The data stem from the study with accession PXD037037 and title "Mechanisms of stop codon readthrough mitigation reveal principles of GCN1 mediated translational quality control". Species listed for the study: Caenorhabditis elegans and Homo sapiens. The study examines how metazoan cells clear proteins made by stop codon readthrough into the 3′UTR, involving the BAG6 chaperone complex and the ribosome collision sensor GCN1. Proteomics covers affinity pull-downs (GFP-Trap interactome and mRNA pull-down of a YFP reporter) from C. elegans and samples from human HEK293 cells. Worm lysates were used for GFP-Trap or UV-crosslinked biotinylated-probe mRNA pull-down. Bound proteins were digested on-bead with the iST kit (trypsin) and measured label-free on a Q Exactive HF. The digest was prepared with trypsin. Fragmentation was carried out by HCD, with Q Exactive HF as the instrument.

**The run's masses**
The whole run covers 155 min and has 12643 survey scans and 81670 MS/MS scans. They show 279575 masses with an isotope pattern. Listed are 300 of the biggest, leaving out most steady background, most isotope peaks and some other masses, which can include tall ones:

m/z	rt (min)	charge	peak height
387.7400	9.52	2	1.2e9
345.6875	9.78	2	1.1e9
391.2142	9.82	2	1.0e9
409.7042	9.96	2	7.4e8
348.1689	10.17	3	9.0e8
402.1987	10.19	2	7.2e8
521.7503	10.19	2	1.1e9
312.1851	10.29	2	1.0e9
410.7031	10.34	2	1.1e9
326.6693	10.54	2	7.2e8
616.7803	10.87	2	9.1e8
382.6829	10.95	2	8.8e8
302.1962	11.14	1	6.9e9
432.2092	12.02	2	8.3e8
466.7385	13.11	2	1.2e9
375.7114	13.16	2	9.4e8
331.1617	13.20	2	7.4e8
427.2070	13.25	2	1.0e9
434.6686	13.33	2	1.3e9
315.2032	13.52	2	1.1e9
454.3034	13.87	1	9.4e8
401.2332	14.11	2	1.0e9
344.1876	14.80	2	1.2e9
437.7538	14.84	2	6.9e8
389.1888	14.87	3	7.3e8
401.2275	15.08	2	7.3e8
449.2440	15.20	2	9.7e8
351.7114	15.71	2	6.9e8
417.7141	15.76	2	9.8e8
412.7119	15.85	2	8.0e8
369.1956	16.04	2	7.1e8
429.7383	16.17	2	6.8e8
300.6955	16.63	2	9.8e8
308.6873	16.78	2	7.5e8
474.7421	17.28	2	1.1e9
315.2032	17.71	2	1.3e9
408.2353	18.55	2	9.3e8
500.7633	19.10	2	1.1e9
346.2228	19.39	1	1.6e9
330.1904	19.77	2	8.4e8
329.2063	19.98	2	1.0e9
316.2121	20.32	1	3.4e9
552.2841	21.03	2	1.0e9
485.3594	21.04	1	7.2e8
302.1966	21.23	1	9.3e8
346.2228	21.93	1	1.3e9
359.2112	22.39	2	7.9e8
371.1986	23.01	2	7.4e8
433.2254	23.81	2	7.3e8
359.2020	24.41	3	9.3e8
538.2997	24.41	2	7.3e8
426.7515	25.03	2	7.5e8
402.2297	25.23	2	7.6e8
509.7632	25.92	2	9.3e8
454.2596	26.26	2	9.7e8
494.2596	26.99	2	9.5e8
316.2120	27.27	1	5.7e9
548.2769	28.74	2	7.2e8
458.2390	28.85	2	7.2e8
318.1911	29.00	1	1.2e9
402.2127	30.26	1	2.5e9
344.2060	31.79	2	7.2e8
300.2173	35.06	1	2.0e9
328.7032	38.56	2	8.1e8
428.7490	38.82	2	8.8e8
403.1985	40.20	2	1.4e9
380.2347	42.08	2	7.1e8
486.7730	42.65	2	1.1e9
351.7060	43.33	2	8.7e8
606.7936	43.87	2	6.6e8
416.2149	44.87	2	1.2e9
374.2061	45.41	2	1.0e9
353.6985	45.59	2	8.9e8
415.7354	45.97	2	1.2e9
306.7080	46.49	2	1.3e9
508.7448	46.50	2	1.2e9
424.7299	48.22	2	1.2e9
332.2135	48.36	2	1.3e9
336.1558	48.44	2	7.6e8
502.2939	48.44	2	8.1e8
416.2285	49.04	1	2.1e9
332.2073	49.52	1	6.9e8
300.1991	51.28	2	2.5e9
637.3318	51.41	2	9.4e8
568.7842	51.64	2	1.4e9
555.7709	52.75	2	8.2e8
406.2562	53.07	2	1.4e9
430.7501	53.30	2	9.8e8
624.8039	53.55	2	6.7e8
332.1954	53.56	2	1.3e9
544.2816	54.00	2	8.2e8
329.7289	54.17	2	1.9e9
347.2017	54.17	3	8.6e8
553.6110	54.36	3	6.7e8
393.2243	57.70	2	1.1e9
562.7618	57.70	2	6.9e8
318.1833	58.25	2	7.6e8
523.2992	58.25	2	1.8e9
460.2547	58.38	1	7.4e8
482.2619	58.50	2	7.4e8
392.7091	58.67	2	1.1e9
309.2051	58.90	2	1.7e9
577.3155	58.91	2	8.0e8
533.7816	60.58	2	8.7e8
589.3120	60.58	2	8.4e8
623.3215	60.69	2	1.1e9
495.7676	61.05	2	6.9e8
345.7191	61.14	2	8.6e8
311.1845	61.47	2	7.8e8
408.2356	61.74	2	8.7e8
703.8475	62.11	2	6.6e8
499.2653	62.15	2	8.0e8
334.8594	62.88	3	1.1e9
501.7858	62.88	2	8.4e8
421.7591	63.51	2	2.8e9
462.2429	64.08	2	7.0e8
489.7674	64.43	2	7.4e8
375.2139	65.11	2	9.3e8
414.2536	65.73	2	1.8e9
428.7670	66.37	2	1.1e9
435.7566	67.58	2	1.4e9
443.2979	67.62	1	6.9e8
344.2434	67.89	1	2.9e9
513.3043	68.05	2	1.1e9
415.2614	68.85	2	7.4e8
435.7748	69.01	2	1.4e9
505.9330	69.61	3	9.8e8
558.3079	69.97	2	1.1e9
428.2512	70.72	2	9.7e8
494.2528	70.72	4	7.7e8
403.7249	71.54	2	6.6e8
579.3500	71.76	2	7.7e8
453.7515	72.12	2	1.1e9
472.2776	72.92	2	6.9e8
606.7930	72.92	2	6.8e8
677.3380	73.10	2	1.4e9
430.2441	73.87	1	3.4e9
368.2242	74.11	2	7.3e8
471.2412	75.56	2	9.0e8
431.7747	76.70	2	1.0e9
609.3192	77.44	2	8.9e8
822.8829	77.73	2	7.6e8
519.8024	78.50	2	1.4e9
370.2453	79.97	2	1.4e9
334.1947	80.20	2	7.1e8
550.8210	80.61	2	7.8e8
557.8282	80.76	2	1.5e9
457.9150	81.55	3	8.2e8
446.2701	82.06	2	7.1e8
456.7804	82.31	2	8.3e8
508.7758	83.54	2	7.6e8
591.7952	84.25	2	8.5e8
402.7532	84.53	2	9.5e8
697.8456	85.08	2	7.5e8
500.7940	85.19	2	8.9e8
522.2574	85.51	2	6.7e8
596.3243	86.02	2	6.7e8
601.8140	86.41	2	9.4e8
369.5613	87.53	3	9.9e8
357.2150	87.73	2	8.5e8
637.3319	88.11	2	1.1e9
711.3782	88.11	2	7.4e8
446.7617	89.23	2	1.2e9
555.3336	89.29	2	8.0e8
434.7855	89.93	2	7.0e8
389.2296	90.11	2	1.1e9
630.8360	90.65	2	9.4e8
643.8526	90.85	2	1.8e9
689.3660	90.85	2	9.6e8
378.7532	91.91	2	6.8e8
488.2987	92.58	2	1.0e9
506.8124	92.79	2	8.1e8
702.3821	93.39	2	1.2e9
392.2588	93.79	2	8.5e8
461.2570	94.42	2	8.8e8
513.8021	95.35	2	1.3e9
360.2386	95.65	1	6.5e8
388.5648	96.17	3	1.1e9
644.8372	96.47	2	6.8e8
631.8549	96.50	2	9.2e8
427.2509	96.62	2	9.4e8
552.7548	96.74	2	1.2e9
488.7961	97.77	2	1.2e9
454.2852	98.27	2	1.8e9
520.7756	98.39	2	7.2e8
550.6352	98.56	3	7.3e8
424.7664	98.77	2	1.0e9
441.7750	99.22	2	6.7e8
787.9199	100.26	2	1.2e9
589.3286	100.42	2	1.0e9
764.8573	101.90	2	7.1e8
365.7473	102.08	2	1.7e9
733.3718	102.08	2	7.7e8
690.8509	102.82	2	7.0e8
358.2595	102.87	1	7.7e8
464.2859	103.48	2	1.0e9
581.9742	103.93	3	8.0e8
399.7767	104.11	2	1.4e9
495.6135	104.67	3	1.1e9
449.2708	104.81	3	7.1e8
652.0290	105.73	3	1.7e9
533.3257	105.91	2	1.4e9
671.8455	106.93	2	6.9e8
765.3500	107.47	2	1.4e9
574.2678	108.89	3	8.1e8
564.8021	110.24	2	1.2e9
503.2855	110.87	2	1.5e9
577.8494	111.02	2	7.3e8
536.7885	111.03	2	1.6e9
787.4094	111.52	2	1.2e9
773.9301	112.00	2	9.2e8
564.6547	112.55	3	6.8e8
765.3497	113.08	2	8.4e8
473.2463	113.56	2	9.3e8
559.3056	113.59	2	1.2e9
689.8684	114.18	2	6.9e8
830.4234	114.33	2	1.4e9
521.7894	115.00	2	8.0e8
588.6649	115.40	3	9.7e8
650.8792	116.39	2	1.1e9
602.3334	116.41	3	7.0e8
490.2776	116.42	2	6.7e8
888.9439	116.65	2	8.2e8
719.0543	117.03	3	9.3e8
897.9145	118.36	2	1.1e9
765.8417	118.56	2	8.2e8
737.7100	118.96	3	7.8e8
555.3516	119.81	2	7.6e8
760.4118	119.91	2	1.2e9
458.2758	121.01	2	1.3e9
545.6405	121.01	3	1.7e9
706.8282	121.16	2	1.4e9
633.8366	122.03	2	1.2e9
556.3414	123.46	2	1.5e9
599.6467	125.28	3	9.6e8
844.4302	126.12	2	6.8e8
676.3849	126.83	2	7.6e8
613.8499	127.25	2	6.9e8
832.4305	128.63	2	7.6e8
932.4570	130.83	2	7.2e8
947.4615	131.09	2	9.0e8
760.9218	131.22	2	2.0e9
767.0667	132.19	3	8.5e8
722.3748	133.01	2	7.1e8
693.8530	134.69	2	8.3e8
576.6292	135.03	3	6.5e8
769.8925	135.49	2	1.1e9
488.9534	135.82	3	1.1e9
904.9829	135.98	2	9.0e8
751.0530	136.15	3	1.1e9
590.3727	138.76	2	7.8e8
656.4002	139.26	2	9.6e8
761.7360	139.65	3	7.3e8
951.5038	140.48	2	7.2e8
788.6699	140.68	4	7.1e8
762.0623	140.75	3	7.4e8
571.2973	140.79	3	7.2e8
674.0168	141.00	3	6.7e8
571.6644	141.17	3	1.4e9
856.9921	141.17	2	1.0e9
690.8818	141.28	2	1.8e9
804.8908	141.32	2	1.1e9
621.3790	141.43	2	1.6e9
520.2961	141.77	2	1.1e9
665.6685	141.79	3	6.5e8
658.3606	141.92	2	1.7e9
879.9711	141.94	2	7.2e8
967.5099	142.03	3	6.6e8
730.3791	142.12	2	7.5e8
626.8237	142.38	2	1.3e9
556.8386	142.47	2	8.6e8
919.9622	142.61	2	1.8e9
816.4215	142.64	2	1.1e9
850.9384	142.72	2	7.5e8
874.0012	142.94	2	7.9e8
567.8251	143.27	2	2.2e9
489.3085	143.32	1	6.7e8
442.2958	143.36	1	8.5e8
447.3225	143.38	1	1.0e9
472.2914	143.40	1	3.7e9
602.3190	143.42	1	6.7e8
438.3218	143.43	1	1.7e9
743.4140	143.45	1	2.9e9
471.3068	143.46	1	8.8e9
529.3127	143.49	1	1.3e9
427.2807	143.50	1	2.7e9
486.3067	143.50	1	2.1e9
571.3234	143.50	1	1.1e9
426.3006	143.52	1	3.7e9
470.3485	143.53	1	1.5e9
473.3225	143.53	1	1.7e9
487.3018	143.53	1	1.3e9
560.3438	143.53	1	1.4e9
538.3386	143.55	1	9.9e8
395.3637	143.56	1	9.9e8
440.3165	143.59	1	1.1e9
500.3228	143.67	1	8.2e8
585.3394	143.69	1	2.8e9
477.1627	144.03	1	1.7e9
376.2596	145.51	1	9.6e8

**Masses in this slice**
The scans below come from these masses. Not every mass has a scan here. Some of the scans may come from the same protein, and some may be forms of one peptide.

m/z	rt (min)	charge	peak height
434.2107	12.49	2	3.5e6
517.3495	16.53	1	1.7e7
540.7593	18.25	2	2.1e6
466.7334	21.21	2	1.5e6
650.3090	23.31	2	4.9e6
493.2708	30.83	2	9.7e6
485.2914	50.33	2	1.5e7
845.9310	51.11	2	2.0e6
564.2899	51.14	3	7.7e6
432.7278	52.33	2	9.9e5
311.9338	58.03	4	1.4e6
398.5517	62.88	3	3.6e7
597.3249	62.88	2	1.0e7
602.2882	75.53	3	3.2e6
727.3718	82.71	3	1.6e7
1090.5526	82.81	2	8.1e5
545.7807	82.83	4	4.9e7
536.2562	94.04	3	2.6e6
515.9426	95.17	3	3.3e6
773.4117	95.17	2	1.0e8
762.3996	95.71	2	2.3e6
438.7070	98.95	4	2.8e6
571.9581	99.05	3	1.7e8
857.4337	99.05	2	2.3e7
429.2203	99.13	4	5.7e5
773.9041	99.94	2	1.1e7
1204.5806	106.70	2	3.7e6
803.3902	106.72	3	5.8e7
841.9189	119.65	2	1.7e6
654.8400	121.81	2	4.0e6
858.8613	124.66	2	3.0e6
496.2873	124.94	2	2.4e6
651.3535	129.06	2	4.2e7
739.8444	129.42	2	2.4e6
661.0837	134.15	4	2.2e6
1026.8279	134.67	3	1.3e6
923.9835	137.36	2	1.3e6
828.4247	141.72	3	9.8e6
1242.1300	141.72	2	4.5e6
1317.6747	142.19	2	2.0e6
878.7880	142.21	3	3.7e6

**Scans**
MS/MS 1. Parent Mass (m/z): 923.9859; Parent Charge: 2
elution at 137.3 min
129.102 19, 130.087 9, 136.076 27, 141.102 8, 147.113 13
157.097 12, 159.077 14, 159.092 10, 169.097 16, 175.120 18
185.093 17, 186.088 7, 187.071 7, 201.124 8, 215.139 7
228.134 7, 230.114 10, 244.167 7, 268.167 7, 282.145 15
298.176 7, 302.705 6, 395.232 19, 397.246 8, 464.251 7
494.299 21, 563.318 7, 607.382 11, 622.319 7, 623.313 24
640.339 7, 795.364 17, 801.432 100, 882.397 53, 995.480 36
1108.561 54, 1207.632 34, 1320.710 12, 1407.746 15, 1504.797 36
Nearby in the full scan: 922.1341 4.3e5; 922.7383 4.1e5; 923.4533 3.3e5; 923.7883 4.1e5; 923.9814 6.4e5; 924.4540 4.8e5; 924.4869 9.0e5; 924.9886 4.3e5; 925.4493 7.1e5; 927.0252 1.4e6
Candidate: SASPPSLVLISGDEVYGR
Chance of being right: 99%
Protein: NAD(P)-binding domain-containing protein (rml-5, Q95XM5)
Annotation:
y15++	801.432
y10	1108.561
y8	882.397
y9	995.480
y14	1504.797
y11	1207.632
imm. Y	136.076
y5	623.313
internal PPSLV	494.299
internal PPSL	395.232
y1	175.120
y7	795.364
internal SP	185.093
internal SPP	282.145
y13	1407.746
b2	159.077
y12	1320.710
internal SP-CO	157.097
internal PPSLVL	607.382
internal SL	201.124
internal PSLV	397.246
b7-H2O	622.319
internal PSL	298.176

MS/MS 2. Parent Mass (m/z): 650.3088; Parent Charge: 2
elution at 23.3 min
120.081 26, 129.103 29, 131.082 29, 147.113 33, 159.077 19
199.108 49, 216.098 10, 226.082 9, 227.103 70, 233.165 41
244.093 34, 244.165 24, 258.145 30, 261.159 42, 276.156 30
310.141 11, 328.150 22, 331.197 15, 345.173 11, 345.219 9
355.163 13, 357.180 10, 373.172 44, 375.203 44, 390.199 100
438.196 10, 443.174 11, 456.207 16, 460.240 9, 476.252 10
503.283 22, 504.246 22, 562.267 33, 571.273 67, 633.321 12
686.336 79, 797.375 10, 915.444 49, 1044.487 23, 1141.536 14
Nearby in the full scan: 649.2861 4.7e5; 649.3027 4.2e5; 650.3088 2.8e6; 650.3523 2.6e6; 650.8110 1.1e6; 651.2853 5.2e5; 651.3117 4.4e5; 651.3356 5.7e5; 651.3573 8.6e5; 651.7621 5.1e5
Candidate: SAPETQPEESPK
Chance of being right: 99%
Protein: 32 kDa GBP (lec-2, Q20684)
Annotation:
y6	686.336
y10++	571.273
y8	915.444
y1	147.113
y10-H2O++	562.267
y1-H2O	129.103
a2	131.082
y2	244.165
y9	1044.487
internal PET	328.150
b2	159.077
internal PETQ	456.207
y3	331.197
y10	1141.536
internal QPE	355.163
internal PET-H2O	310.141
internal PEES	443.174
y7-NH3	797.375
y4	460.240

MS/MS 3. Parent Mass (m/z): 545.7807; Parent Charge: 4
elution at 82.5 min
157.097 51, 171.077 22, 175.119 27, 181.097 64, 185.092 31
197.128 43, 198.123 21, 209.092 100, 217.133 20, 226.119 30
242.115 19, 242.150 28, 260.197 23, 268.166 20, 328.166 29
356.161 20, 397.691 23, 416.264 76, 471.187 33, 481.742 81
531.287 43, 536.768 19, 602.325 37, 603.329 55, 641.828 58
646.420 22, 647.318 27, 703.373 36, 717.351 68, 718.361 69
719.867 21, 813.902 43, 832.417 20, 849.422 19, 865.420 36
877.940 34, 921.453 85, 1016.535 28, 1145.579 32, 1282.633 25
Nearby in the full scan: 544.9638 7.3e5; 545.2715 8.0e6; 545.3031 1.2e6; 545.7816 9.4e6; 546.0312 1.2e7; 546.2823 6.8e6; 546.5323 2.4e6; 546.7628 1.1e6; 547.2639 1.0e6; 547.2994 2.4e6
Candidate: AAVPSGASTGVHEALELRDGDK
Chance of being right: 99%
Protein: Enolase (enol-1, Q27527)
Annotation:
y18++	921.453
y11++	641.828
y15++	813.902
y6	703.373
y17++	877.940
y10	1145.579
y9	1016.535
b3	242.150
y11	1282.633
y13++	719.867
internal AVP	268.166
y7	832.417
internal PSG	242.115
y16++	849.422

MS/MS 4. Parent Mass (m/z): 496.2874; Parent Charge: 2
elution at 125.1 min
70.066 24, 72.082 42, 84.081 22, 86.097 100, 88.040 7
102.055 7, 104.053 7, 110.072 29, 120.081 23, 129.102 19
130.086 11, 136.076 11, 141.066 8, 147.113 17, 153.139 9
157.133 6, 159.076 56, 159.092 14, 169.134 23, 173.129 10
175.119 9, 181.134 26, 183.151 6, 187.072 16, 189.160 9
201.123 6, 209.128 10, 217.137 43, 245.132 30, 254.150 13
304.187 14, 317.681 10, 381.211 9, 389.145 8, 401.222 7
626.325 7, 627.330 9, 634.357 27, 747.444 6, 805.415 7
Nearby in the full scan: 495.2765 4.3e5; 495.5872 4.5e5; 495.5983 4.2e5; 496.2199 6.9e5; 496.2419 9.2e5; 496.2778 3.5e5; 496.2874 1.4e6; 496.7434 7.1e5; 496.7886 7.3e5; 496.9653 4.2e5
Candidate: IMIPGVFSK
Chance of being right: 98%
Protein: ABC transporter domain-containing protein (pmp-4, O45730)
Annotation:
imm. L/I	86.097
a2	217.137
imm. V	72.082
b2	245.132
y6	634.357
imm. P	70.066
imm. F	120.081
imm. K-NH3	84.081
y1-H2O	129.102
y1	147.113
internal PGV	254.150
y1-NH3	130.086
y6++	317.681
y3	381.211
imm. M	104.053
internal PGVF	401.222
y7	747.444

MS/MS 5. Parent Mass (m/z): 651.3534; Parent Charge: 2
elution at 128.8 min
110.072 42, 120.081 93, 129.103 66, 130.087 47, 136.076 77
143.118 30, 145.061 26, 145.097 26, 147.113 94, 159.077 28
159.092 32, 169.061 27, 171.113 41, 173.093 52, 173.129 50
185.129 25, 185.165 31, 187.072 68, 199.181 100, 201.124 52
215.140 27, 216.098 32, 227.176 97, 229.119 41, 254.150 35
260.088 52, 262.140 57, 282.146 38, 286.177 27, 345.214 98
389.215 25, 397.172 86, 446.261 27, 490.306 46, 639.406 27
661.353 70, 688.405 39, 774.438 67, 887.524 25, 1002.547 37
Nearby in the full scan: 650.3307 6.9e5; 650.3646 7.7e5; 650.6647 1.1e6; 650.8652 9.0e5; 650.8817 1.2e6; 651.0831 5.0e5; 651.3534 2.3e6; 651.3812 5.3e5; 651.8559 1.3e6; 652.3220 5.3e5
Candidate: EGLDLLNTAIDK
Chance of being right: 99%
Protein: Enolase (enol-1, Q27527)
Annotation:
y1	147.113
b4-H2O	397.172
y6	661.353
b2	187.072
y7	774.438
y1-H2O	129.103
y2	262.140
y1-NH3	130.087
b3-H2O	282.146
y9	1002.547
a2	159.077
b2-H2O	169.061
internal TAI	286.177
y4	446.261
y8	887.524

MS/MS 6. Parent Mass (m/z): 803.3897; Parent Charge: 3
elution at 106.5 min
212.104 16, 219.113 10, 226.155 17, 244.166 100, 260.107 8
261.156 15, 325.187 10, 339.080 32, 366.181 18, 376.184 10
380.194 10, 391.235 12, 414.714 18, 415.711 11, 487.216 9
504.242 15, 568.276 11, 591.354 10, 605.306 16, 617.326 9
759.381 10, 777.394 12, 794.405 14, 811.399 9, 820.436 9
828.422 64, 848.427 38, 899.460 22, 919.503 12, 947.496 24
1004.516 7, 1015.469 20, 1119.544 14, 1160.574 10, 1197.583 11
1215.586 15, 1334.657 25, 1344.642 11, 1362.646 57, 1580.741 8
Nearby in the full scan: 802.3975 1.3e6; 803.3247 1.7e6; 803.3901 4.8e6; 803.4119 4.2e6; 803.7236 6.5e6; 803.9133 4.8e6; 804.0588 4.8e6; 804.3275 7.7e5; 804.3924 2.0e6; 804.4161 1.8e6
Candidate: RYGLDATAVGDEGGFAPNIQDNK
Chance of being right: 99%
Protein: Enolase (enol-1, Q27527)
Annotation:
y7	828.422
b8	848.427
b9	947.496
y8	899.460
y7++	414.714
internal PN	212.104
b5	605.306
y2	261.156
y4	504.242
b11	1119.544
b7	777.394
a9	919.503
b8-H2O++	415.711
internal PNIQD	568.276
y3	376.184
b7-H2O++	380.194
b7-H2O	759.381
y11	1160.574
internal FA	219.113
internal PNI	325.187
a8	820.436
y4-NH3	487.216
y5	617.326
y7-NH3	811.399
b16	1580.741
b10	1004.516

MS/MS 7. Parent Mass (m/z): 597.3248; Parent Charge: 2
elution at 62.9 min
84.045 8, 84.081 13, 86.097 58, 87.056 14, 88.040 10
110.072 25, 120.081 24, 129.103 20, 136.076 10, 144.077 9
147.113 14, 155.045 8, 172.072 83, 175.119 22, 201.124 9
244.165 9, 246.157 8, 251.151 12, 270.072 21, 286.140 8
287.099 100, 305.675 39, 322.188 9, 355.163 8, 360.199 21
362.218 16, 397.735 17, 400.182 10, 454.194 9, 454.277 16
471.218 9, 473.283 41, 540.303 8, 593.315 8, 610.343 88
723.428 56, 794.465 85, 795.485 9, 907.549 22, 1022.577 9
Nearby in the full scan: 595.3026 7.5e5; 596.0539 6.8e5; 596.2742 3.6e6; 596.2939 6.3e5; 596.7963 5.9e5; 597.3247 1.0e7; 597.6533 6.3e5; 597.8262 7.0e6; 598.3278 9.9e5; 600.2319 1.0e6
Candidate: NGDIALHLNAR
Chance of being right: 99%
Protein: 32 kDa GBP (lec-2, Q20684)
Annotation:
b3	287.099
y5	610.343
y7	794.465
b2	172.072
imm. L/I	86.097
y6	723.428
y4	473.283
y5++	305.675
imm. H	110.072
y8	907.549
y1	175.119
y3	360.199
b3-NH3	270.072
y7++	397.735
y6++	362.218
y8++	454.277
a1	87.056
internal LH	251.151
b4	400.182
imm. D	88.040
b5	471.218
y9	1022.577
a2	144.077
b5-NH3	454.194
internal ALH	322.188
internal GDI	286.140
y10++	540.303
y2	246.157
b2-NH3	155.045
y5-NH3	593.315

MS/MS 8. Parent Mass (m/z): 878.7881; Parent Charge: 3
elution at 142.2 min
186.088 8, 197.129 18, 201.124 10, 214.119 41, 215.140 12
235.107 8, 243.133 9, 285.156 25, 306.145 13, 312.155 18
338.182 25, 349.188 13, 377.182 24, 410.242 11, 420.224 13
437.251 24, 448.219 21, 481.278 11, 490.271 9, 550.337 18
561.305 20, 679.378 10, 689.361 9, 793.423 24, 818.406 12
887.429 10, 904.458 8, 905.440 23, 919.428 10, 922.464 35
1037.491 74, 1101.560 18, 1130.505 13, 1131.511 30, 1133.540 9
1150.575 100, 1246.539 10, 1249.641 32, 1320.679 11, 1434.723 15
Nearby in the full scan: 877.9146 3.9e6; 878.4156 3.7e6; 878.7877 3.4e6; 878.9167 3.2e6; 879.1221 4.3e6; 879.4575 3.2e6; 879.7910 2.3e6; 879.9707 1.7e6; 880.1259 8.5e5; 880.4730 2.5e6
Candidate: AAAYALQESPVVNAVLDENEIVYR
Chance of being right: 99%
Protein: Dihydrolipoyllysine-residue succinyltransferase component of 2-oxoglutarate dehydrogenase complex, mitochondrial (dlst-1, O45148)
Annotation:
y9	1150.575
y8	1037.491
b3	214.119
y7	922.464
y10	1249.641
internal VNA	285.156
y2	338.182
y3	437.251
b4	377.182
y6	793.423
b9	905.440
b5	448.219
b6	561.305
y4	550.337
b11	1101.560
internal PV	197.129
y12	1434.723
a4	349.188
y3-NH3	420.224
internal AAY	306.145
b8	818.406
internal EI-CO	215.140
internal PVVNA	481.278
y11	1320.679
internal PVVN	410.242
b9-H2O	887.429
y5	679.378
internal EI	243.133
b7	689.361
y9-NH3	1133.540
y7-H2O	904.458
internal AY	235.107
internal NA	186.088

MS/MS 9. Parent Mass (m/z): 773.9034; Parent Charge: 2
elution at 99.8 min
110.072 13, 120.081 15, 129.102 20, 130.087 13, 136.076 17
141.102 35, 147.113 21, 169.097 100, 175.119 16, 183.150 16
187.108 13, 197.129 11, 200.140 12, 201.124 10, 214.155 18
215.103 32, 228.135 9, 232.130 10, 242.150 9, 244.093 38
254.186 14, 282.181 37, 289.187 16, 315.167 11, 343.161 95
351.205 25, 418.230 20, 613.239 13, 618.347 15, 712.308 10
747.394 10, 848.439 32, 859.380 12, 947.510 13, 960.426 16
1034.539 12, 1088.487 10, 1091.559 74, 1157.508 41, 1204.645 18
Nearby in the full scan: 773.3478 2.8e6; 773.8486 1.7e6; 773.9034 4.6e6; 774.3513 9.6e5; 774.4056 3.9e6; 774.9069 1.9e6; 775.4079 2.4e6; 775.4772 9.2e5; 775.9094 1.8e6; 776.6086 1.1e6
Candidate: VN(deam)QIGSVTESIEAAK
Chance of being right: 98%
Protein: Enolase (enol-1, Q27527)
Annotation:
b3	343.161
y11	1091.559
internal N(deam)Q	244.093
b2	215.103
y8	848.439
y1	147.113
y4	418.230
y1-H2O	129.102
y12	1204.645
internal QI-CO	214.155
y3	289.187
y6	618.347
y9	947.510
a2	187.108
y1-NH3	130.087
y10	1034.539
y2-H2O	200.140
a3	315.167
y7	747.394
y2-NH3	201.124
internal QI	242.150

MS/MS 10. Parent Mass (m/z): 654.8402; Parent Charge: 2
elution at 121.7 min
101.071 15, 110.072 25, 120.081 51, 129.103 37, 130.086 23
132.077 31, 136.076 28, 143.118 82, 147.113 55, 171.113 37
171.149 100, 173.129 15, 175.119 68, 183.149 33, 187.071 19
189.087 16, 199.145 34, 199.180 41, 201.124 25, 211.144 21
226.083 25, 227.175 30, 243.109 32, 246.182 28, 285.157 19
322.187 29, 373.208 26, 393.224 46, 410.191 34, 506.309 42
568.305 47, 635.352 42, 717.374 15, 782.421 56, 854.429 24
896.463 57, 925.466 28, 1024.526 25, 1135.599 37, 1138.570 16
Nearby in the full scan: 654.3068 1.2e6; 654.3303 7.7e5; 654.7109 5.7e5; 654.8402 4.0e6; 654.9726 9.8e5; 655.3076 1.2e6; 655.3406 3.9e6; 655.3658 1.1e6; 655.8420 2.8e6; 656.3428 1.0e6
Candidate: GLNQNFELAFR
Chance of being right: 99%
Protein: S5 DRBM domain-containing protein (sel-1, G5EFG0)
Annotation:
a2	143.118
y1	175.119
y7	896.463
y6	782.421
imm. F	120.081
y3	393.224
y5	635.352
y4	506.309
b2	171.113
internal NQ	243.109
y2	322.187
y8	1024.526
b3	285.157
y9	1138.570
imm. Q	101.071

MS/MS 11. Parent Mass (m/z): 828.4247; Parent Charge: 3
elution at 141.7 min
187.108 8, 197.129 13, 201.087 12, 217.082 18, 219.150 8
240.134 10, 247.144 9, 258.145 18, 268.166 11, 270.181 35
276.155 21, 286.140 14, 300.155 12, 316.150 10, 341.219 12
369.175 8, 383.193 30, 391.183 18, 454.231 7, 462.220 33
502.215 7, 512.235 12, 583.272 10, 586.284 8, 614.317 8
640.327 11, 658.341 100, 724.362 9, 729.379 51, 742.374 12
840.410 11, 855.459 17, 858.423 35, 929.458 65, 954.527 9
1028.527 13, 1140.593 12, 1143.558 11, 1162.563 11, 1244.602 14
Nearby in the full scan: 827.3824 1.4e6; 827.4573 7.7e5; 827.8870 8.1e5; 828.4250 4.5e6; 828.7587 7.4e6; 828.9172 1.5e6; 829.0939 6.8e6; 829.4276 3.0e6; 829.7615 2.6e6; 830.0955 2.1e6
Candidate: GVLADGTQIVEGVTDVAEAPVADEK
Chance of being right: 99%
Protein: 32 kDa GBP (lec-2, Q20684)
Annotation:
y6	658.341
y9	929.458
y7	729.379
b3	270.181
y8	858.423
y4	462.220
internal PVAD	383.193
y2	276.155
y2-H2O	258.145
internal TD	217.082
y3	391.183
b9	855.459
internal VEG	286.140
y12	1244.602
y10	1028.527
internal PV	197.129
b12	1140.593
b4	341.219
internal LAD	300.155
internal AE	201.087
b8	742.374
internal PVADE	512.235
y11	1143.558
internal APV	268.166
y6-H2O	640.327
y8-H2O	840.410
internal VTD	316.150
b8-H2O	724.362
b10	954.527
b7	614.317
internal AEAP	369.175

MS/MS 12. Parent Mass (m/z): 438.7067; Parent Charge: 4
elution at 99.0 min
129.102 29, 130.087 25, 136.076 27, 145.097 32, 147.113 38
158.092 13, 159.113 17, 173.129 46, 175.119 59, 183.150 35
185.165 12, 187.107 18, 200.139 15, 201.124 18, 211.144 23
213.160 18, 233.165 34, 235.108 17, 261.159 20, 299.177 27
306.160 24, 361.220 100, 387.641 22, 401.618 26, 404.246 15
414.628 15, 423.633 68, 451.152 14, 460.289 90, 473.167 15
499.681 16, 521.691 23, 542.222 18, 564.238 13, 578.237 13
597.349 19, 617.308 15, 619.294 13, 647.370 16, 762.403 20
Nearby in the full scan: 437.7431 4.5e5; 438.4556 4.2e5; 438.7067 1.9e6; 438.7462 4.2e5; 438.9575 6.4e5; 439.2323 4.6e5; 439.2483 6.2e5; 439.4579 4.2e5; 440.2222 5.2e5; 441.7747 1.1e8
Candidate: TADFSGNDVPLHVSVR and a calcium ion in place of two protons (+37.947 Da), position not fixed by the fragments
Chance of being right: 40%
Competing matches: anything else, probability 60%
Protein: 32 kDa GBP (lec-2, Q20684), if the peptide is right
Annotation:
y3	361.220
y4	460.289
y1	175.119
a2	145.097
y5++	299.177
y5	597.349
y7++	404.246
y1-NH3	158.092

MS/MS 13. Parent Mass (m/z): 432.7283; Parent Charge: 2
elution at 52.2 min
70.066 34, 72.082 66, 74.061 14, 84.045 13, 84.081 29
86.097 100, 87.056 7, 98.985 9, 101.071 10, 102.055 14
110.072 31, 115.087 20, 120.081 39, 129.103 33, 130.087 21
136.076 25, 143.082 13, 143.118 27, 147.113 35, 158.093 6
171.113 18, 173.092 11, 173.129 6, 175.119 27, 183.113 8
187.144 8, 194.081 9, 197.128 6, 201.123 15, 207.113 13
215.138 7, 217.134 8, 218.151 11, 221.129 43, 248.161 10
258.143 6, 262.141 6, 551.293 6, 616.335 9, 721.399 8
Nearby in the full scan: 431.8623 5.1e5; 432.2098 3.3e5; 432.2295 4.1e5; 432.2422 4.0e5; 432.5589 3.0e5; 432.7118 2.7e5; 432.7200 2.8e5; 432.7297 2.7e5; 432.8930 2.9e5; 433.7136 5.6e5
Candidate: VALC(cam)AMAK picked at isotope +1
Chance of being right: 35%
Competing matches: TFPDGVTK, probability 20%; anything else, probability 45%
Protein: Isobutyryl-CoA dehydrogenase, mitochondrial (acdh-9, Q95YB2), if the peptide is right
Annotation under the best match:
imm. L/I	86.097
imm. V	72.082
y1	147.113
y1-H2O	129.103
imm. K-NH3	84.081
a2	143.118
y1-NH3	130.087
b2	171.113
y2-NH3	201.123
y2	218.151

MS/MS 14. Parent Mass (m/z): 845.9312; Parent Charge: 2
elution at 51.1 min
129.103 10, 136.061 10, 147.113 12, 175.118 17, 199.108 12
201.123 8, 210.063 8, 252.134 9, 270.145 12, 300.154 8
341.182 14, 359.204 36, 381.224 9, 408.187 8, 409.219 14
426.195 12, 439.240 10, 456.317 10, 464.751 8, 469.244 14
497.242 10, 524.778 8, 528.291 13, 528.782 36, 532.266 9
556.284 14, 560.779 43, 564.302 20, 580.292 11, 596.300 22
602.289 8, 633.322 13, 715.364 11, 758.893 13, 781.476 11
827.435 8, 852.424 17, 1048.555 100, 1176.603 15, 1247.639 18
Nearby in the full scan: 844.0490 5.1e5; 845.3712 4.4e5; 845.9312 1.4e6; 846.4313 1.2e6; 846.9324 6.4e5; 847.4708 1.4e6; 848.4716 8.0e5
Candidate: SSPTAAQPVHIQDSPR
Chance of being right: 99%
Protein: PDZ and LIM domain protein Zasp (alp-1, G5EFL5)
Annotation:
y9	1048.555
y3	359.204
y11	1247.639
y7	852.424
y1	175.118
y10	1176.603
internal PTAA	341.182
y14++	758.893
internal PTA	270.145
b5-H2O	426.195
internal PT	199.108
y10-NH3++	580.292
y6	715.364
b6-H2O	497.242
internal PTA-H2O	252.134
y9++	524.778
y5	602.289

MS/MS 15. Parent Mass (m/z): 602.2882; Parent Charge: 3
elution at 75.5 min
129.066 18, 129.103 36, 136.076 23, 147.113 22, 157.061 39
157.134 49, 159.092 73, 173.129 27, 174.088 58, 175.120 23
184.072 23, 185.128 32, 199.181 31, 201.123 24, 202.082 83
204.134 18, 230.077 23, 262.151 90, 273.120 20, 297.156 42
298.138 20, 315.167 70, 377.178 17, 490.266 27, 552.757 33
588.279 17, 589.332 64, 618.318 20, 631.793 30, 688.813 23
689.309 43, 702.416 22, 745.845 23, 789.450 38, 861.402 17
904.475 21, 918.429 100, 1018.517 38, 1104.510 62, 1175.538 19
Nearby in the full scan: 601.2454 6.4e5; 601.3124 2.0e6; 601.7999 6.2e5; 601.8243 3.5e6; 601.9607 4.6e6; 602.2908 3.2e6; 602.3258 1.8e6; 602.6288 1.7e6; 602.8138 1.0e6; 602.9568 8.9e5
Candidate: NSLIN(deam)SAWGNEEREGK
Chance of being right: 95%
Protein: 32 kDa GBP (lec-2, Q20684)
Annotation:
y8	918.429
b2	202.082
imm. W	159.092
b3	315.167
y9	1104.510
a2	174.088
y12++	689.309
b3-H2O	297.156
y1-H2O	129.103
y9++	552.757
y11++	631.793
internal SL-CO	173.129
internal SL	201.123
y13++	745.845
b2-H2O	184.072
y1	147.113
b3-NH3	298.138
y5	618.318
y10	1175.538
y2	204.134
y7	861.402
y10++	588.279

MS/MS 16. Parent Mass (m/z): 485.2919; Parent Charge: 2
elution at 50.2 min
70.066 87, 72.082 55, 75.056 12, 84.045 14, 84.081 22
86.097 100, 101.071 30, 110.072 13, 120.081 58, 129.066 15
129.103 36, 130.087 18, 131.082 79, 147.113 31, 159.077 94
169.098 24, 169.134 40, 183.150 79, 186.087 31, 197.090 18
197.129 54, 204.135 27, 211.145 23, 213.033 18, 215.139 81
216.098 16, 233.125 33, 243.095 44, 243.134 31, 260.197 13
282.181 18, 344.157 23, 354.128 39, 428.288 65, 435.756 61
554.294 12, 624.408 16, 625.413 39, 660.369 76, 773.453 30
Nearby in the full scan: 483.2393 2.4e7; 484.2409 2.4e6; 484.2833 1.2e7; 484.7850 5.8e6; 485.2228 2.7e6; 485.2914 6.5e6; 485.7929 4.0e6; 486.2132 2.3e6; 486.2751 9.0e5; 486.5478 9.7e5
Candidate: VPITNQIGK
Chance of being right: 99%
Protein: Isobutyryl-CoA dehydrogenase, mitochondrial (acdh-9, Q95YB2)
Annotation:
imm. L/I	86.097
imm. P	70.066
y6	660.369
y8++	435.756
imm. V	72.082
b2	197.129
a2	169.134
y1-H2O	129.103
y1	147.113
imm. Q	101.071
y7	773.453
y2	204.135
imm. K-NH3	84.081
y1-NH3	130.087
imm. Q-NH3	84.045
internal PITNQ	554.294
Probably co-isolated: SAGQPVPALK/2 at m/z 484.28, with b2 159.077, b3 216.098, y2 260.197, b4 344.157, y4 428.288, y6 624.408

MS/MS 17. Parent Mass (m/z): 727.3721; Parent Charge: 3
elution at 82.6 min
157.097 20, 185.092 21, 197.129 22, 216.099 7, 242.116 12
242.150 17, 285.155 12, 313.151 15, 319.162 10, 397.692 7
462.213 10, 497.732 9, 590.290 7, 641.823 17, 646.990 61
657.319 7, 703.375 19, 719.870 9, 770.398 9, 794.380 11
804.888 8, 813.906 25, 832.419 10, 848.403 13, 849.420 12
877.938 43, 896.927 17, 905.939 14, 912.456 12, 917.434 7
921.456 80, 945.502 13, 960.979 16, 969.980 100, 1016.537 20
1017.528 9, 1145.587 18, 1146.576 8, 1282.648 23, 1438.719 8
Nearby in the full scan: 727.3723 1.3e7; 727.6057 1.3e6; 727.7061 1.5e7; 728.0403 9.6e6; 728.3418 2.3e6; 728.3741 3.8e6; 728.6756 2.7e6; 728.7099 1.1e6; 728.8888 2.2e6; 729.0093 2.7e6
The same neutral mass as scan 3, at another charge and at about the same time. The peaks in common include that scan's y10, y11, y11++, y13++, y15++, y16++, y17++ and y18++.
Candidate: AAVPSGASTGVHEALELRDGDK
Chance of being right: 99%
Protein: Enolase (enol-1, Q27527)
Annotation:
y19++	969.980
y18++	921.456
y19+++	646.990
y17++	877.938
y15++	813.906
y11	1282.648
internal VP	197.129
internal PS	185.092
internal GV	157.097
y9	1016.537
y6	703.375
y10	1145.587
b3	242.150
y11++	641.823
y19-H2O++	960.979
internal PSGA	313.151
y8	945.502
y16++	849.420
internal PSG	242.116
y18-H2O++	912.456
y7	832.419
y3	319.162
y14++	770.398
y13++	719.870
y13	1438.719
y5	590.290
internal SGA	216.099

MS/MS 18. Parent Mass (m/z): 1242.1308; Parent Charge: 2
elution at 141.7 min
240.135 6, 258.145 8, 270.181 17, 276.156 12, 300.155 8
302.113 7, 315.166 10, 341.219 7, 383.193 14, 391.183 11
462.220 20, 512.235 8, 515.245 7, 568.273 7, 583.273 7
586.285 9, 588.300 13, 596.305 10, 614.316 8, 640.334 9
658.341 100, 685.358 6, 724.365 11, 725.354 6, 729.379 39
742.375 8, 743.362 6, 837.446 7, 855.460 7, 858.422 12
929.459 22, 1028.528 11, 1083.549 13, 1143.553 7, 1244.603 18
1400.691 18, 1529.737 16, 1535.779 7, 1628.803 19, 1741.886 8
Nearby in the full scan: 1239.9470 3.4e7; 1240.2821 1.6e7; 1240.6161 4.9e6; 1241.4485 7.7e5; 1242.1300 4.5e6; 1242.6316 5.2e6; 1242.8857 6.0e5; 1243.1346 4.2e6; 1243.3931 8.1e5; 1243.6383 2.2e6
Same neutral mass as scan 11, at another charge and at about the same time. Shared peaks include scan 11's y4, y6, y7, y8, y9, y10, y11 and y12.
Candidate: GVLADGTQIVEGVTDVAEAPVADEK
Chance of being right: 99%
Protein: 32 kDa GBP (lec-2, Q20684)
Annotation:
y6	658.341
y7	729.379
y9	929.459
y4	462.220
y16	1628.803
y14	1400.691
y12	1244.603
b3	270.181
y15	1529.737
internal PVAD	383.193
y8	858.422
y2	276.156
y3	391.183
b8-H2O	724.365
y10	1028.528
b7-H2O	596.305
y6-H2O	640.334
y2-H2O	258.145
b8	742.375
internal PVADE	512.235
internal LAD	300.155
y17	1741.886
b7	614.316
y11	1143.553
b9	855.460
b9-H2O	837.446
b4	341.219
b8-NH3	725.354

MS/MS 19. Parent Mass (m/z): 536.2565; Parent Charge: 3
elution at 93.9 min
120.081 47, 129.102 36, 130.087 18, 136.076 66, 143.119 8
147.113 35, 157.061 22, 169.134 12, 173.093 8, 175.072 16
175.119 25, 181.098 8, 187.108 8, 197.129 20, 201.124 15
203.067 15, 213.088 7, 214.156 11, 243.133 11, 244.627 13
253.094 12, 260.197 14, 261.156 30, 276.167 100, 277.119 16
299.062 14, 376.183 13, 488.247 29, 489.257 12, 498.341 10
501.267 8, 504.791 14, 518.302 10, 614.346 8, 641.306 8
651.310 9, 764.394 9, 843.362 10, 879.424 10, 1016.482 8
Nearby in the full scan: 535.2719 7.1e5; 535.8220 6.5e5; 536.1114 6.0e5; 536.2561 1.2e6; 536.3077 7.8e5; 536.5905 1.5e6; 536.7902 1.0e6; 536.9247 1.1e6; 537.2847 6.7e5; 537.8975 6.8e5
Candidate: SDLFQHDLYPDTR
Chance of being right: 99%
Protein: Coronin-like protein cor-1 (cor-1, Q21624)
Annotation:
y2	276.167
imm. Y	136.076
imm. F	120.081
y4	488.247
y1	175.119
a2	175.072
b2	203.067
y4++	244.627
internal HD	253.094
y7	879.424
b7	843.362
y5	651.310
y6	764.394
y8	1016.482
internal PD	213.088

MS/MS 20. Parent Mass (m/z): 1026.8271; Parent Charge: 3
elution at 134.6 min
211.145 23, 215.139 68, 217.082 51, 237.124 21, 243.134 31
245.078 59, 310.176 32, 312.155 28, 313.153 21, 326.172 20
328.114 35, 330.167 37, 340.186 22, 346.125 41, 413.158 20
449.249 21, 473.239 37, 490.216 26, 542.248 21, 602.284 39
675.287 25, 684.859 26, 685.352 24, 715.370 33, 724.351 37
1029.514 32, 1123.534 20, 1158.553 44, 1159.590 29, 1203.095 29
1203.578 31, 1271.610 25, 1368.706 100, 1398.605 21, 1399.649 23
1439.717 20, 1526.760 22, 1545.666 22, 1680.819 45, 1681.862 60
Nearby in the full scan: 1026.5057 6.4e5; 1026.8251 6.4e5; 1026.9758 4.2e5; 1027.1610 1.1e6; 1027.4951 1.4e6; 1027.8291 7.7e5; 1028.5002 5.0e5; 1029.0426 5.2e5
Candidate: LTDETDPTIHM(ox)QPGSAPLESNLLEYYK
Chance of being right: 99%
Protein: S5 DRBM domain-containing protein (sel-1, G5EFG0)
Annotation:
y11	1368.706
b2	215.139
internal DE	245.078
internal TD	217.082
y15	1680.819
y9	1158.553
internal TDE	346.125
y4	602.284
y3	473.239
b3	330.167
internal TDE-H2O	328.114
y5	715.370
y8	1029.514
y2	310.176
internal LE	243.134
b3-H2O	312.155
y11++	684.859
b6	675.287
internal PL	211.145
y13	1526.760
internal PLE	340.186
internal PTIH	449.249
b5-H2O	542.248
y3++	237.124
internal PGSA	313.153
b12	1398.605
b10	1123.534
internal HM(ox)Q	413.158
y12	1439.717

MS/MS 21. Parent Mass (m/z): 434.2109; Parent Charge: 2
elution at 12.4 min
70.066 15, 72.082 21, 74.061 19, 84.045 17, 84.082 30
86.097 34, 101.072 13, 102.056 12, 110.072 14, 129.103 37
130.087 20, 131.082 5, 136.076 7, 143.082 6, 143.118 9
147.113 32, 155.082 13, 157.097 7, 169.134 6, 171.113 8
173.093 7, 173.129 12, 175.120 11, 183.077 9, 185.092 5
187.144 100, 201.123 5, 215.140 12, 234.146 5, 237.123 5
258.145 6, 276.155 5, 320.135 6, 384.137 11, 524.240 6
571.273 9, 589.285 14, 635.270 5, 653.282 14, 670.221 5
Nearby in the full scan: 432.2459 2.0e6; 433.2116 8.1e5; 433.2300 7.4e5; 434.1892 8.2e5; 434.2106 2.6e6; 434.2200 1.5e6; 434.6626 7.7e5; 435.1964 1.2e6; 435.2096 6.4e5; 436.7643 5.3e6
Candidate: TIETM(ox)EK
Chance of being right: 99%
Protein: UDP-glucuronosyltransferase (ugt-22, Q9U3Q6)
Annotation:
a2	187.144
y1-H2O	129.103
imm. L/I	86.097
y1	147.113
imm. K-NH3	84.082
y1-NH3	130.087
a1	74.061
imm. E-H2O	84.045
y5	653.282
y5-CH4SO	589.285
b2	215.140
imm. E	102.056
y2-H2O	258.145
y4	524.240
y5-H2O	635.270
y2	276.155

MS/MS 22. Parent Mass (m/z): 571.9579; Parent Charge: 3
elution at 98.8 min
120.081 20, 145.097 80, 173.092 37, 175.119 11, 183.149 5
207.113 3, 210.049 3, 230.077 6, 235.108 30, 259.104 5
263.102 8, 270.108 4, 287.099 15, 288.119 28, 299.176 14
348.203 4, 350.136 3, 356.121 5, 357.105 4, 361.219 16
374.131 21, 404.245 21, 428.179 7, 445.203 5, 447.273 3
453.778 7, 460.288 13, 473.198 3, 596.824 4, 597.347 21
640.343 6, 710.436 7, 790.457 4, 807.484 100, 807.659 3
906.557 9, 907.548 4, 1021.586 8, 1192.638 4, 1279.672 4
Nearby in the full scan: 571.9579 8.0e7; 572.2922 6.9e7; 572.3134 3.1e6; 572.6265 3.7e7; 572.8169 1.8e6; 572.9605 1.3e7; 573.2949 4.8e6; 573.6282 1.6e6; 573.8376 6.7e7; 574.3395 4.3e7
Candidate: TADFSGNDVPLHVSVR
Chance of being right: 99%
Protein: 32 kDa GBP (lec-2, Q20684)
Annotation:
y7	807.484
a2	145.097
b2	173.092
internal FS	235.108
b3	288.119
internal SGND	374.131
y7++	404.245
y5	597.347
imm. F	120.081
y3	361.219
internal GND	287.099
y5++	299.176
y4	460.288
y1	175.119
y8	906.557
internal DF	263.102
y9	1021.586
y8++	453.778
y6	710.436
y12++	640.343
internal ND	230.077
internal SGN	259.104
y12	1279.672
y11	1192.638
y7-NH3	790.457
y11++	596.824
b3-H2O	270.108
internal PLH	348.203
internal VPLH	447.273
internal FS-CO	207.113
internal DFS	350.136

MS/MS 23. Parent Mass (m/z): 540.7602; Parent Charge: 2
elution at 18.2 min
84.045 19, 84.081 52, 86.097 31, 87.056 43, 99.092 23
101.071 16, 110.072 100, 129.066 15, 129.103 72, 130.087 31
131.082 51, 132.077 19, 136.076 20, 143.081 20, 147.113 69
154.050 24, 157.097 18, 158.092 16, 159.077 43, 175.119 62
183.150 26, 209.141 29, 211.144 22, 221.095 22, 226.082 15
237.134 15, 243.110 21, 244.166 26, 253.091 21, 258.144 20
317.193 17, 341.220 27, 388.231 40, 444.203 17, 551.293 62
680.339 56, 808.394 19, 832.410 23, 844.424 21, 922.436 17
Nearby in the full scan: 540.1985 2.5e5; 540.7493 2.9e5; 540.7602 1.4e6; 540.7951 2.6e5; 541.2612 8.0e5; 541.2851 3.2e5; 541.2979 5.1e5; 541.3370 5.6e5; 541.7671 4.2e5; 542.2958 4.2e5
Candidate: SANQEYAAAR
Chance of being right: 99%
Protein: S5 DRBM domain-containing protein (sel-1, G5EFG0)
Annotation:
y1	175.119
y5	551.293
y6	680.339
a2	131.082
imm. N	87.056
b2	159.077
y4	388.231
imm. Y	136.076
y7	808.394
imm. E-H2O	84.045
y3	317.193
y8	922.436
imm. Q	101.071
y1-NH3	158.092

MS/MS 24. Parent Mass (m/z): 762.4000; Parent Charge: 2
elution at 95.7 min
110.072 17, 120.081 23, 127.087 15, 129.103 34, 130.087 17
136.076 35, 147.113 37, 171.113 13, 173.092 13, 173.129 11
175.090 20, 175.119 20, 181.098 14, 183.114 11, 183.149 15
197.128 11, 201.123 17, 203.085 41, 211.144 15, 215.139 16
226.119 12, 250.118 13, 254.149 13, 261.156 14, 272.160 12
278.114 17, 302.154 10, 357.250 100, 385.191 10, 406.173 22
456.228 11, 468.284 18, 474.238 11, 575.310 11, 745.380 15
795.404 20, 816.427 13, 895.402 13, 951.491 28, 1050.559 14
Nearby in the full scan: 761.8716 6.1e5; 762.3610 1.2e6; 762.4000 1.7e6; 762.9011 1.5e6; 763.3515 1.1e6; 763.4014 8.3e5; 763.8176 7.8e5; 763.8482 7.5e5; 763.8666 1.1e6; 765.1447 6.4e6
Candidate: AMVTAVGVGYSNLNK
Chance of being right: 99%
Protein: Probable RNA 3'-terminal phosphate cyclase-like protein (ZK1127.5, Q23400)
Annotation:
b2	203.085
y1	147.113
imm. Y	136.076
y1-H2O	129.103
y9	951.491
y7	795.404
a2	175.090
y1-NH3	130.087
y10	1050.559
y2	261.156
internal VTA-H2O	254.149
internal VTA	272.160
b5	474.238
y5	575.310
b5-H2O	456.228
b3	302.154
b4-H2O	385.191

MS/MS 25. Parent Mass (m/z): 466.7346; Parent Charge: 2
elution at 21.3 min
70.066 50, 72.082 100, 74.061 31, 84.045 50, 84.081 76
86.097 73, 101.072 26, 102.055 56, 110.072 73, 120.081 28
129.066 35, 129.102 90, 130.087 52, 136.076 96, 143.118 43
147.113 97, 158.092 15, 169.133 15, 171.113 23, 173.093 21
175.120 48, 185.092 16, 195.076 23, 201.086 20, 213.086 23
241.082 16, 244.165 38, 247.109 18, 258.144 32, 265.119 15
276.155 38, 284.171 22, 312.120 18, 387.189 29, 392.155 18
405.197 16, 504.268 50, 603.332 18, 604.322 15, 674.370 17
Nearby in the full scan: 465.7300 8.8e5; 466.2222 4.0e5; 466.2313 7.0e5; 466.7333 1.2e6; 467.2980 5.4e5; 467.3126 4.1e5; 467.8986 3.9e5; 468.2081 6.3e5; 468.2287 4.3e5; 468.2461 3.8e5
Candidate: EEAVVEEK
Chance of being right: 99%
Protein: 32 kDa GBP (lec-2, Q20684)
Annotation:
imm. V	72.082
y1	147.113
y1-H2O	129.102
imm. K-NH3	84.081
a1	102.055
y1-NH3	130.087
imm. E-H2O	84.045
y4	504.268
y2	276.155
y2-H2O	258.144
y3-H2O	387.189
b3-H2O	312.120
y5	603.332
y6	674.370
y3	405.197
b2-H2O	241.082

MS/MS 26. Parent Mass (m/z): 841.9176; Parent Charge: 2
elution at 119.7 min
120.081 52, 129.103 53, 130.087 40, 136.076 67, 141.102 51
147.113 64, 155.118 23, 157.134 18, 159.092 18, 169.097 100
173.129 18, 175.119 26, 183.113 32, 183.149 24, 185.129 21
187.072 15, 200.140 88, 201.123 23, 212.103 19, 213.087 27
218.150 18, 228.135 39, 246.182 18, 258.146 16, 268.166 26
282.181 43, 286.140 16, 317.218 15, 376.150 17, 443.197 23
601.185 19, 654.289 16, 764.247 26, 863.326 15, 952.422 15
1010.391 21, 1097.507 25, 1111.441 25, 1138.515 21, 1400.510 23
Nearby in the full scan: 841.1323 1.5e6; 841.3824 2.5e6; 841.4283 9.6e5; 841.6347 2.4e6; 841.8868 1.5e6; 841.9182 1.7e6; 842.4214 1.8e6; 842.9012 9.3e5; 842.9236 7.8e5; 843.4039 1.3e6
Candidate: (pyro)-QSFIGHQNGWVEAVK
Chance of being right: 90%
Protein: Ribosome biogenesis protein WDR12 homolog (wdr-12, P91343)
Annotation:
y1	147.113
y1-H2O	129.103
imm. F	120.081
y1-NH3	130.087
b10	1138.515
imm. W	159.092
y2	246.182
y3	317.218
b9	952.422

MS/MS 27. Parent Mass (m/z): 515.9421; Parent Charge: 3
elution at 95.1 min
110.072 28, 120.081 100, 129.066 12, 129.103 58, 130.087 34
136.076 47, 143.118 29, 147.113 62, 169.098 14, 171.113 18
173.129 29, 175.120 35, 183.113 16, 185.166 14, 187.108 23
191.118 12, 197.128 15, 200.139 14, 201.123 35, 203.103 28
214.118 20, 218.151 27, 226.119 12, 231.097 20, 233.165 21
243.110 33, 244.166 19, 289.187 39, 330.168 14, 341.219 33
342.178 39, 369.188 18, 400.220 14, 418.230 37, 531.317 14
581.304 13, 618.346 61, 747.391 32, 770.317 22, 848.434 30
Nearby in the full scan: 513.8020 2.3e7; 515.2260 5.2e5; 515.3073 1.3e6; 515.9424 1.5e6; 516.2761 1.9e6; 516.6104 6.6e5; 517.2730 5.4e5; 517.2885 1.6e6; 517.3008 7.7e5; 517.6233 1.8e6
Compared with scan 9, the neutral mass is about 0.99 Da lighter. Recurring here: scan 9's y1, y3, y4, y6, y7 and y8. Moved by the same mass: that scan's b2 to 214.118, b3 to 342.178.
Candidate: VNQIGSVTESIEAAK
Chance of being right: 99%
Protein: Enolase (enol-1, Q27527)
Annotation:
y1	147.113
y6	618.346
y1-H2O	129.103
y3	289.187
b3	342.178
y4	418.230
y2-NH3	201.123
y1-NH3	130.087
y7	747.391
y8	848.434
y2	218.151
b2	214.118
internal VTE	330.168
y2-H2O	200.139
y4-H2O	400.220
y5	531.317
b6-H2O	581.304

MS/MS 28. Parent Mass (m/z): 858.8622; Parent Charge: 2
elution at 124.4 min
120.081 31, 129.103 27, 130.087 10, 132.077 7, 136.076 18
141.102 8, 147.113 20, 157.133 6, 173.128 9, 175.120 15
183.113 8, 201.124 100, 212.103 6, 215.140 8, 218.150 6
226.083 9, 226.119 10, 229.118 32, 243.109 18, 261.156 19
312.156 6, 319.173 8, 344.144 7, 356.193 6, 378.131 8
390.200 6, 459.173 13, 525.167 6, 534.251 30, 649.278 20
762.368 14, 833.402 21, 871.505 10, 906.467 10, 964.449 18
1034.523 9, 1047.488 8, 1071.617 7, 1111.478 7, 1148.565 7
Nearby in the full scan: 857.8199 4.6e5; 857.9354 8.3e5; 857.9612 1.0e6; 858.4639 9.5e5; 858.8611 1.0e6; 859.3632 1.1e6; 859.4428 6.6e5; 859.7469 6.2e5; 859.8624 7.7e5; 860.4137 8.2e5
Candidate: DIDDFM(ox)MALDGSENK
Chance of being right: 95%
Protein: Enolase (enol-1, Q27527)
Annotation:
a2	201.124
b2	229.118
imm. F	120.081
y5	534.251
y1-H2O	129.103
y8	833.402
y6	649.278
y1	147.113
y2	261.156
y9	964.449
y7	762.368
b4	459.173
y1-NH3	130.087
internal DDF	378.131
y10	1111.478
b3	344.144
internal DDFM(ox)	525.167
y3	390.200

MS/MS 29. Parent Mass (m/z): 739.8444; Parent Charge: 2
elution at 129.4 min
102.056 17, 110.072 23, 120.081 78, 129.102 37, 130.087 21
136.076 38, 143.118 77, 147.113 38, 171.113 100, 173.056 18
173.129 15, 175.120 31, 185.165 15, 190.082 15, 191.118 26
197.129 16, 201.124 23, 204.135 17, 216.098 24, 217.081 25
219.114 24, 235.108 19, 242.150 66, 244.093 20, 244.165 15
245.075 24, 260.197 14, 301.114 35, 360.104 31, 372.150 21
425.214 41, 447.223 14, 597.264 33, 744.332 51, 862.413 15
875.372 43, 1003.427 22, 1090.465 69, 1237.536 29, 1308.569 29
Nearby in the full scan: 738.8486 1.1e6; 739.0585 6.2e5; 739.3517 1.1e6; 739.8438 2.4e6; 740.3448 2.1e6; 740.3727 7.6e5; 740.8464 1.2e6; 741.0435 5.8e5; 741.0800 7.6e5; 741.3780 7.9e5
Candidate: AVAFSQMFGDYSR
Chance of being right: 99%
Protein: S5 DRBM domain-containing protein (sel-1, G5EFG0)
Annotation:
b2	171.113
imm. F	120.081
a2	143.118
y9	1090.465
b3	242.150
y6	744.332
y7	875.372
y3	425.214
imm. Y	136.076
y5	597.264
y1	175.120
y11	1308.569
y10	1237.536
internal AF-CO	191.118
internal AF	219.114
internal SQ	216.098
y8	1003.427
internal FS	235.108
internal GD	173.056

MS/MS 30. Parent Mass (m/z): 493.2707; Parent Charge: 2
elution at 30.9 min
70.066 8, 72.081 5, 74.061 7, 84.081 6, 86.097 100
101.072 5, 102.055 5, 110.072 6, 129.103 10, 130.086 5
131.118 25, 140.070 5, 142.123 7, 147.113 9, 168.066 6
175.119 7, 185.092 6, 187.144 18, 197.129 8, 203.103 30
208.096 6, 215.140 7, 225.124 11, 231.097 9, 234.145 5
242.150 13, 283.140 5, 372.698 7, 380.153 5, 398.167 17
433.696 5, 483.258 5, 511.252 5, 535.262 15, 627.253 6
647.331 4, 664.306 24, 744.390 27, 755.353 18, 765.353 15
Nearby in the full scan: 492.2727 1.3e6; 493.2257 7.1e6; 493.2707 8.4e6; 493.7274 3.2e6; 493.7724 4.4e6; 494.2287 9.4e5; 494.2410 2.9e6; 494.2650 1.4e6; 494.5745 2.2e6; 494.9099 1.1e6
Candidate: IQPGQDISK
Chance of being right: 95%
Protein: UDP-glucuronosyltransferase (ugt-22, Q9U3Q6)
Annotation:
imm. L/I	86.097
y7	744.390
internal PGQD	398.167
b2	242.150
b2-NH3	225.124
y1-H2O	129.103
y1	147.113
imm. P	70.066
y7++	372.698
imm. K-NH3	84.081
internal PGQDI	511.252
y1-NH3	130.086
internal QPG	283.140
imm. Q	101.072
y2	234.145
y6	647.331

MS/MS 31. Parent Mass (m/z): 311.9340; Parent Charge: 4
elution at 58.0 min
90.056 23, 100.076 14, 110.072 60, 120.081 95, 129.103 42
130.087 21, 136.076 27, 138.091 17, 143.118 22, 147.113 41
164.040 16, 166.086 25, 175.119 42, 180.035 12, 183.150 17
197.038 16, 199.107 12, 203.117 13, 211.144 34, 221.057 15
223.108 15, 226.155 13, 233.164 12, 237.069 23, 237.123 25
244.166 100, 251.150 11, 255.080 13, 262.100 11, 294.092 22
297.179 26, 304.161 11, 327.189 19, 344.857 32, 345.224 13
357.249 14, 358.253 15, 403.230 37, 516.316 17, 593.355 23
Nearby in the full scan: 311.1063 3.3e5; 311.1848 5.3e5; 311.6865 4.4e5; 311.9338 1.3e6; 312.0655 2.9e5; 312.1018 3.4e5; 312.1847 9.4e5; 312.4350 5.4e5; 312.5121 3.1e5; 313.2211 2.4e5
Candidate: IVHLEHIVER
Chance of being right: 99%
Protein: ABC transporter domain-containing protein (pmp-4, O45730)
Annotation:
imm. H	110.072
y1	175.119
y3	403.230
y8+++	344.857
y5++	327.189
y4	516.316
y2	304.161

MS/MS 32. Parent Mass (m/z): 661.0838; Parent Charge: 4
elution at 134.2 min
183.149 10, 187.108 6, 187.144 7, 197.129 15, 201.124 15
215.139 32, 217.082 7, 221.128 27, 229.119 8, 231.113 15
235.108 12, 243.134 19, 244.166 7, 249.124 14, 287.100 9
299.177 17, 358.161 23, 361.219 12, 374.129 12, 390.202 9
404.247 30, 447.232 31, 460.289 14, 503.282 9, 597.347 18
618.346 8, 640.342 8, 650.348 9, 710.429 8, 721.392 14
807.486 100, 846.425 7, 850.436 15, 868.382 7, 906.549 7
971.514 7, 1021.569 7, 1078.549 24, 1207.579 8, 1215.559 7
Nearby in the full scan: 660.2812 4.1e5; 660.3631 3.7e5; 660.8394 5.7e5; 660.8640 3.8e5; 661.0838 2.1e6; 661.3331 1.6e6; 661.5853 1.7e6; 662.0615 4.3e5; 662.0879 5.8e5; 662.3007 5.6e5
Candidate: FTVN(deam)LHTNTADFSGNDVPLHVSVR
Chance of being right: 45%
Competing matches: FTVNLHTN(deam)TADFSGNDVPLHVSVR, probability 35%; anything else, probability 20%
Protein: 32 kDa GBP (lec-2, Q20684)
Annotation under the best match:
y7	807.486
y7++	404.247
a2	221.128
y5	597.347
y5++	299.177
internal VP	197.129
b2-H2O	231.113
internal TV	201.124
b2	249.124
y4	460.289
internal FS	235.108
y3	361.219
internal SGND	374.129
internal GND	287.100
y6	710.429
internal N(deam)L	229.119
y12++	640.342
y9	1021.569
b16++	868.382
b11	1215.559
y8	906.549
internal VS	187.108

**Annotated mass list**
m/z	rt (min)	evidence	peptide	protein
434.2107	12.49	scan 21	TIETM(ox)EK	ugt-22
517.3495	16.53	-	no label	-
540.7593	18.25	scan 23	SANQEYAAAR	sel-1
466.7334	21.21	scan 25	EEAVVEEK	lec-2
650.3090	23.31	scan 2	SAPETQPEESPK	lec-2
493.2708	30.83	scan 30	IQPGQDISK	ugt-22
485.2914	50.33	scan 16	VPITNQIGK	acdh-9
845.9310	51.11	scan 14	SSPTAAQPVHIQDSPR	alp-1
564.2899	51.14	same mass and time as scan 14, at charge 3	SSPTAAQPVHIQDSPR	alp-1
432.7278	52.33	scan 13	VALC(cam)AMAK picked at isotope +1 (only a guess)	acdh-9, if the peptide is right
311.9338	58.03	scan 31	IVHLEHIVER	pmp-4
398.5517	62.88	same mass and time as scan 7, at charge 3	NGDIALHLNAR	lec-2
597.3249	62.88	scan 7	NGDIALHLNAR	lec-2
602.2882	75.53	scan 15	NSLIN(deam)SAWGNEEREGK	lec-2
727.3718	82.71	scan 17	AAVPSGASTGVHEALELRDGDK	enol-1
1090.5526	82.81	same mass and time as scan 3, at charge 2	AAVPSGASTGVHEALELRDGDK	enol-1
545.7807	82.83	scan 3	AAVPSGASTGVHEALELRDGDK	enol-1
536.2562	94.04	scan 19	SDLFQHDLYPDTR	cor-1
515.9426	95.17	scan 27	VNQIGSVTESIEAAK	enol-1
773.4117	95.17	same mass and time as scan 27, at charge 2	VNQIGSVTESIEAAK	enol-1
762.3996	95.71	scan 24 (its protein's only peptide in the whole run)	AMVTAVGVGYSNLNK	ZK1127.5 (rests on one peptide)
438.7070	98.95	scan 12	TADFSGNDVPLHVSVR, carrying a calcium ion in place of two protons (+37.947 Da) at an undetermined site (only a guess)	lec-2, if the peptide is right
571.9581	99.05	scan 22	TADFSGNDVPLHVSVR	lec-2
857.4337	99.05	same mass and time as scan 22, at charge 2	TADFSGNDVPLHVSVR	lec-2
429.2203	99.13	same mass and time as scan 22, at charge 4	TADFSGNDVPLHVSVR	lec-2
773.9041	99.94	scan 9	VN(deam)QIGSVTESIEAAK	enol-1
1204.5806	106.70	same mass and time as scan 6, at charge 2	RYGLDATAVGDEGGFAPNIQDNK	enol-1
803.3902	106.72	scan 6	RYGLDATAVGDEGGFAPNIQDNK	enol-1
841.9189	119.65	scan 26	(pyro)-QSFIGHQNGWVEAVK	wdr-12
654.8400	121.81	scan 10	GLNQNFELAFR	sel-1
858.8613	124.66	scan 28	DIDDFM(ox)MALDGSENK	enol-1
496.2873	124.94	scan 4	IMIPGVFSK	pmp-4
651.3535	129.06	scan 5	EGLDLLNTAIDK	enol-1
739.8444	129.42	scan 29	AVAFSQMFGDYSR	sel-1
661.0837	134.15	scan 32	FTVN(deam)LHTNTADFSGNDVPLHVSVR (site uncertain)	lec-2
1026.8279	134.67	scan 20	LTDETDPTIHM(ox)QPGSAPLESNLLEYYK	sel-1
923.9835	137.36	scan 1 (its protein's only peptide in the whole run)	SASPPSLVLISGDEVYGR	rml-5 (rests on one peptide)
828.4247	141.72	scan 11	GVLADGTQIVEGVTDVAEAPVADEK	lec-2
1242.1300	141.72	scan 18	GVLADGTQIVEGVTDVAEAPVADEK	lec-2
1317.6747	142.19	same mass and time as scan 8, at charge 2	AAAYALQESPVVNAVLDENEIVYR	dlst-1
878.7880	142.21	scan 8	AAAYALQESPVVNAVLDENEIVYR	dlst-1

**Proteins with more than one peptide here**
- Scans 2, 7, 11, 15, 18, 22, 25 and 32: 7 peptides of 32 kDa GBP (lec-2, Q20684). These scans cover residues 87-94, 124-148, 949-960, 1005-1028, 1153-1163 and 1172-1187 of its 1245 residues. Scan 12 may belong here too.
- Scans 3, 5, 6, 9, 17, 27 and 28: 5 peptides of Enolase (enol-1, Q27527). These scans cover residues 33-54, 89-103, 199-233 and 345-359 of its 434 residues.
- Scans 4 and 31: 2 peptides of ABC transporter domain-containing protein (pmp-4, O45730). These scans cover residues 83-91 and 576-585 of its 734 residues.
- Scans 10, 20, 23 and 29: 4 peptides of S5 DRBM domain-containing protein (sel-1, G5EFG0). These scans cover residues 136-148, 255-281, 305-315 and 544-553 of its 685 residues.
- Scans 21 and 30: 2 peptides of UDP-glucuronosyltransferase (ugt-22, Q9U3Q6). These scans cover residues 81-96 of its 534 residues.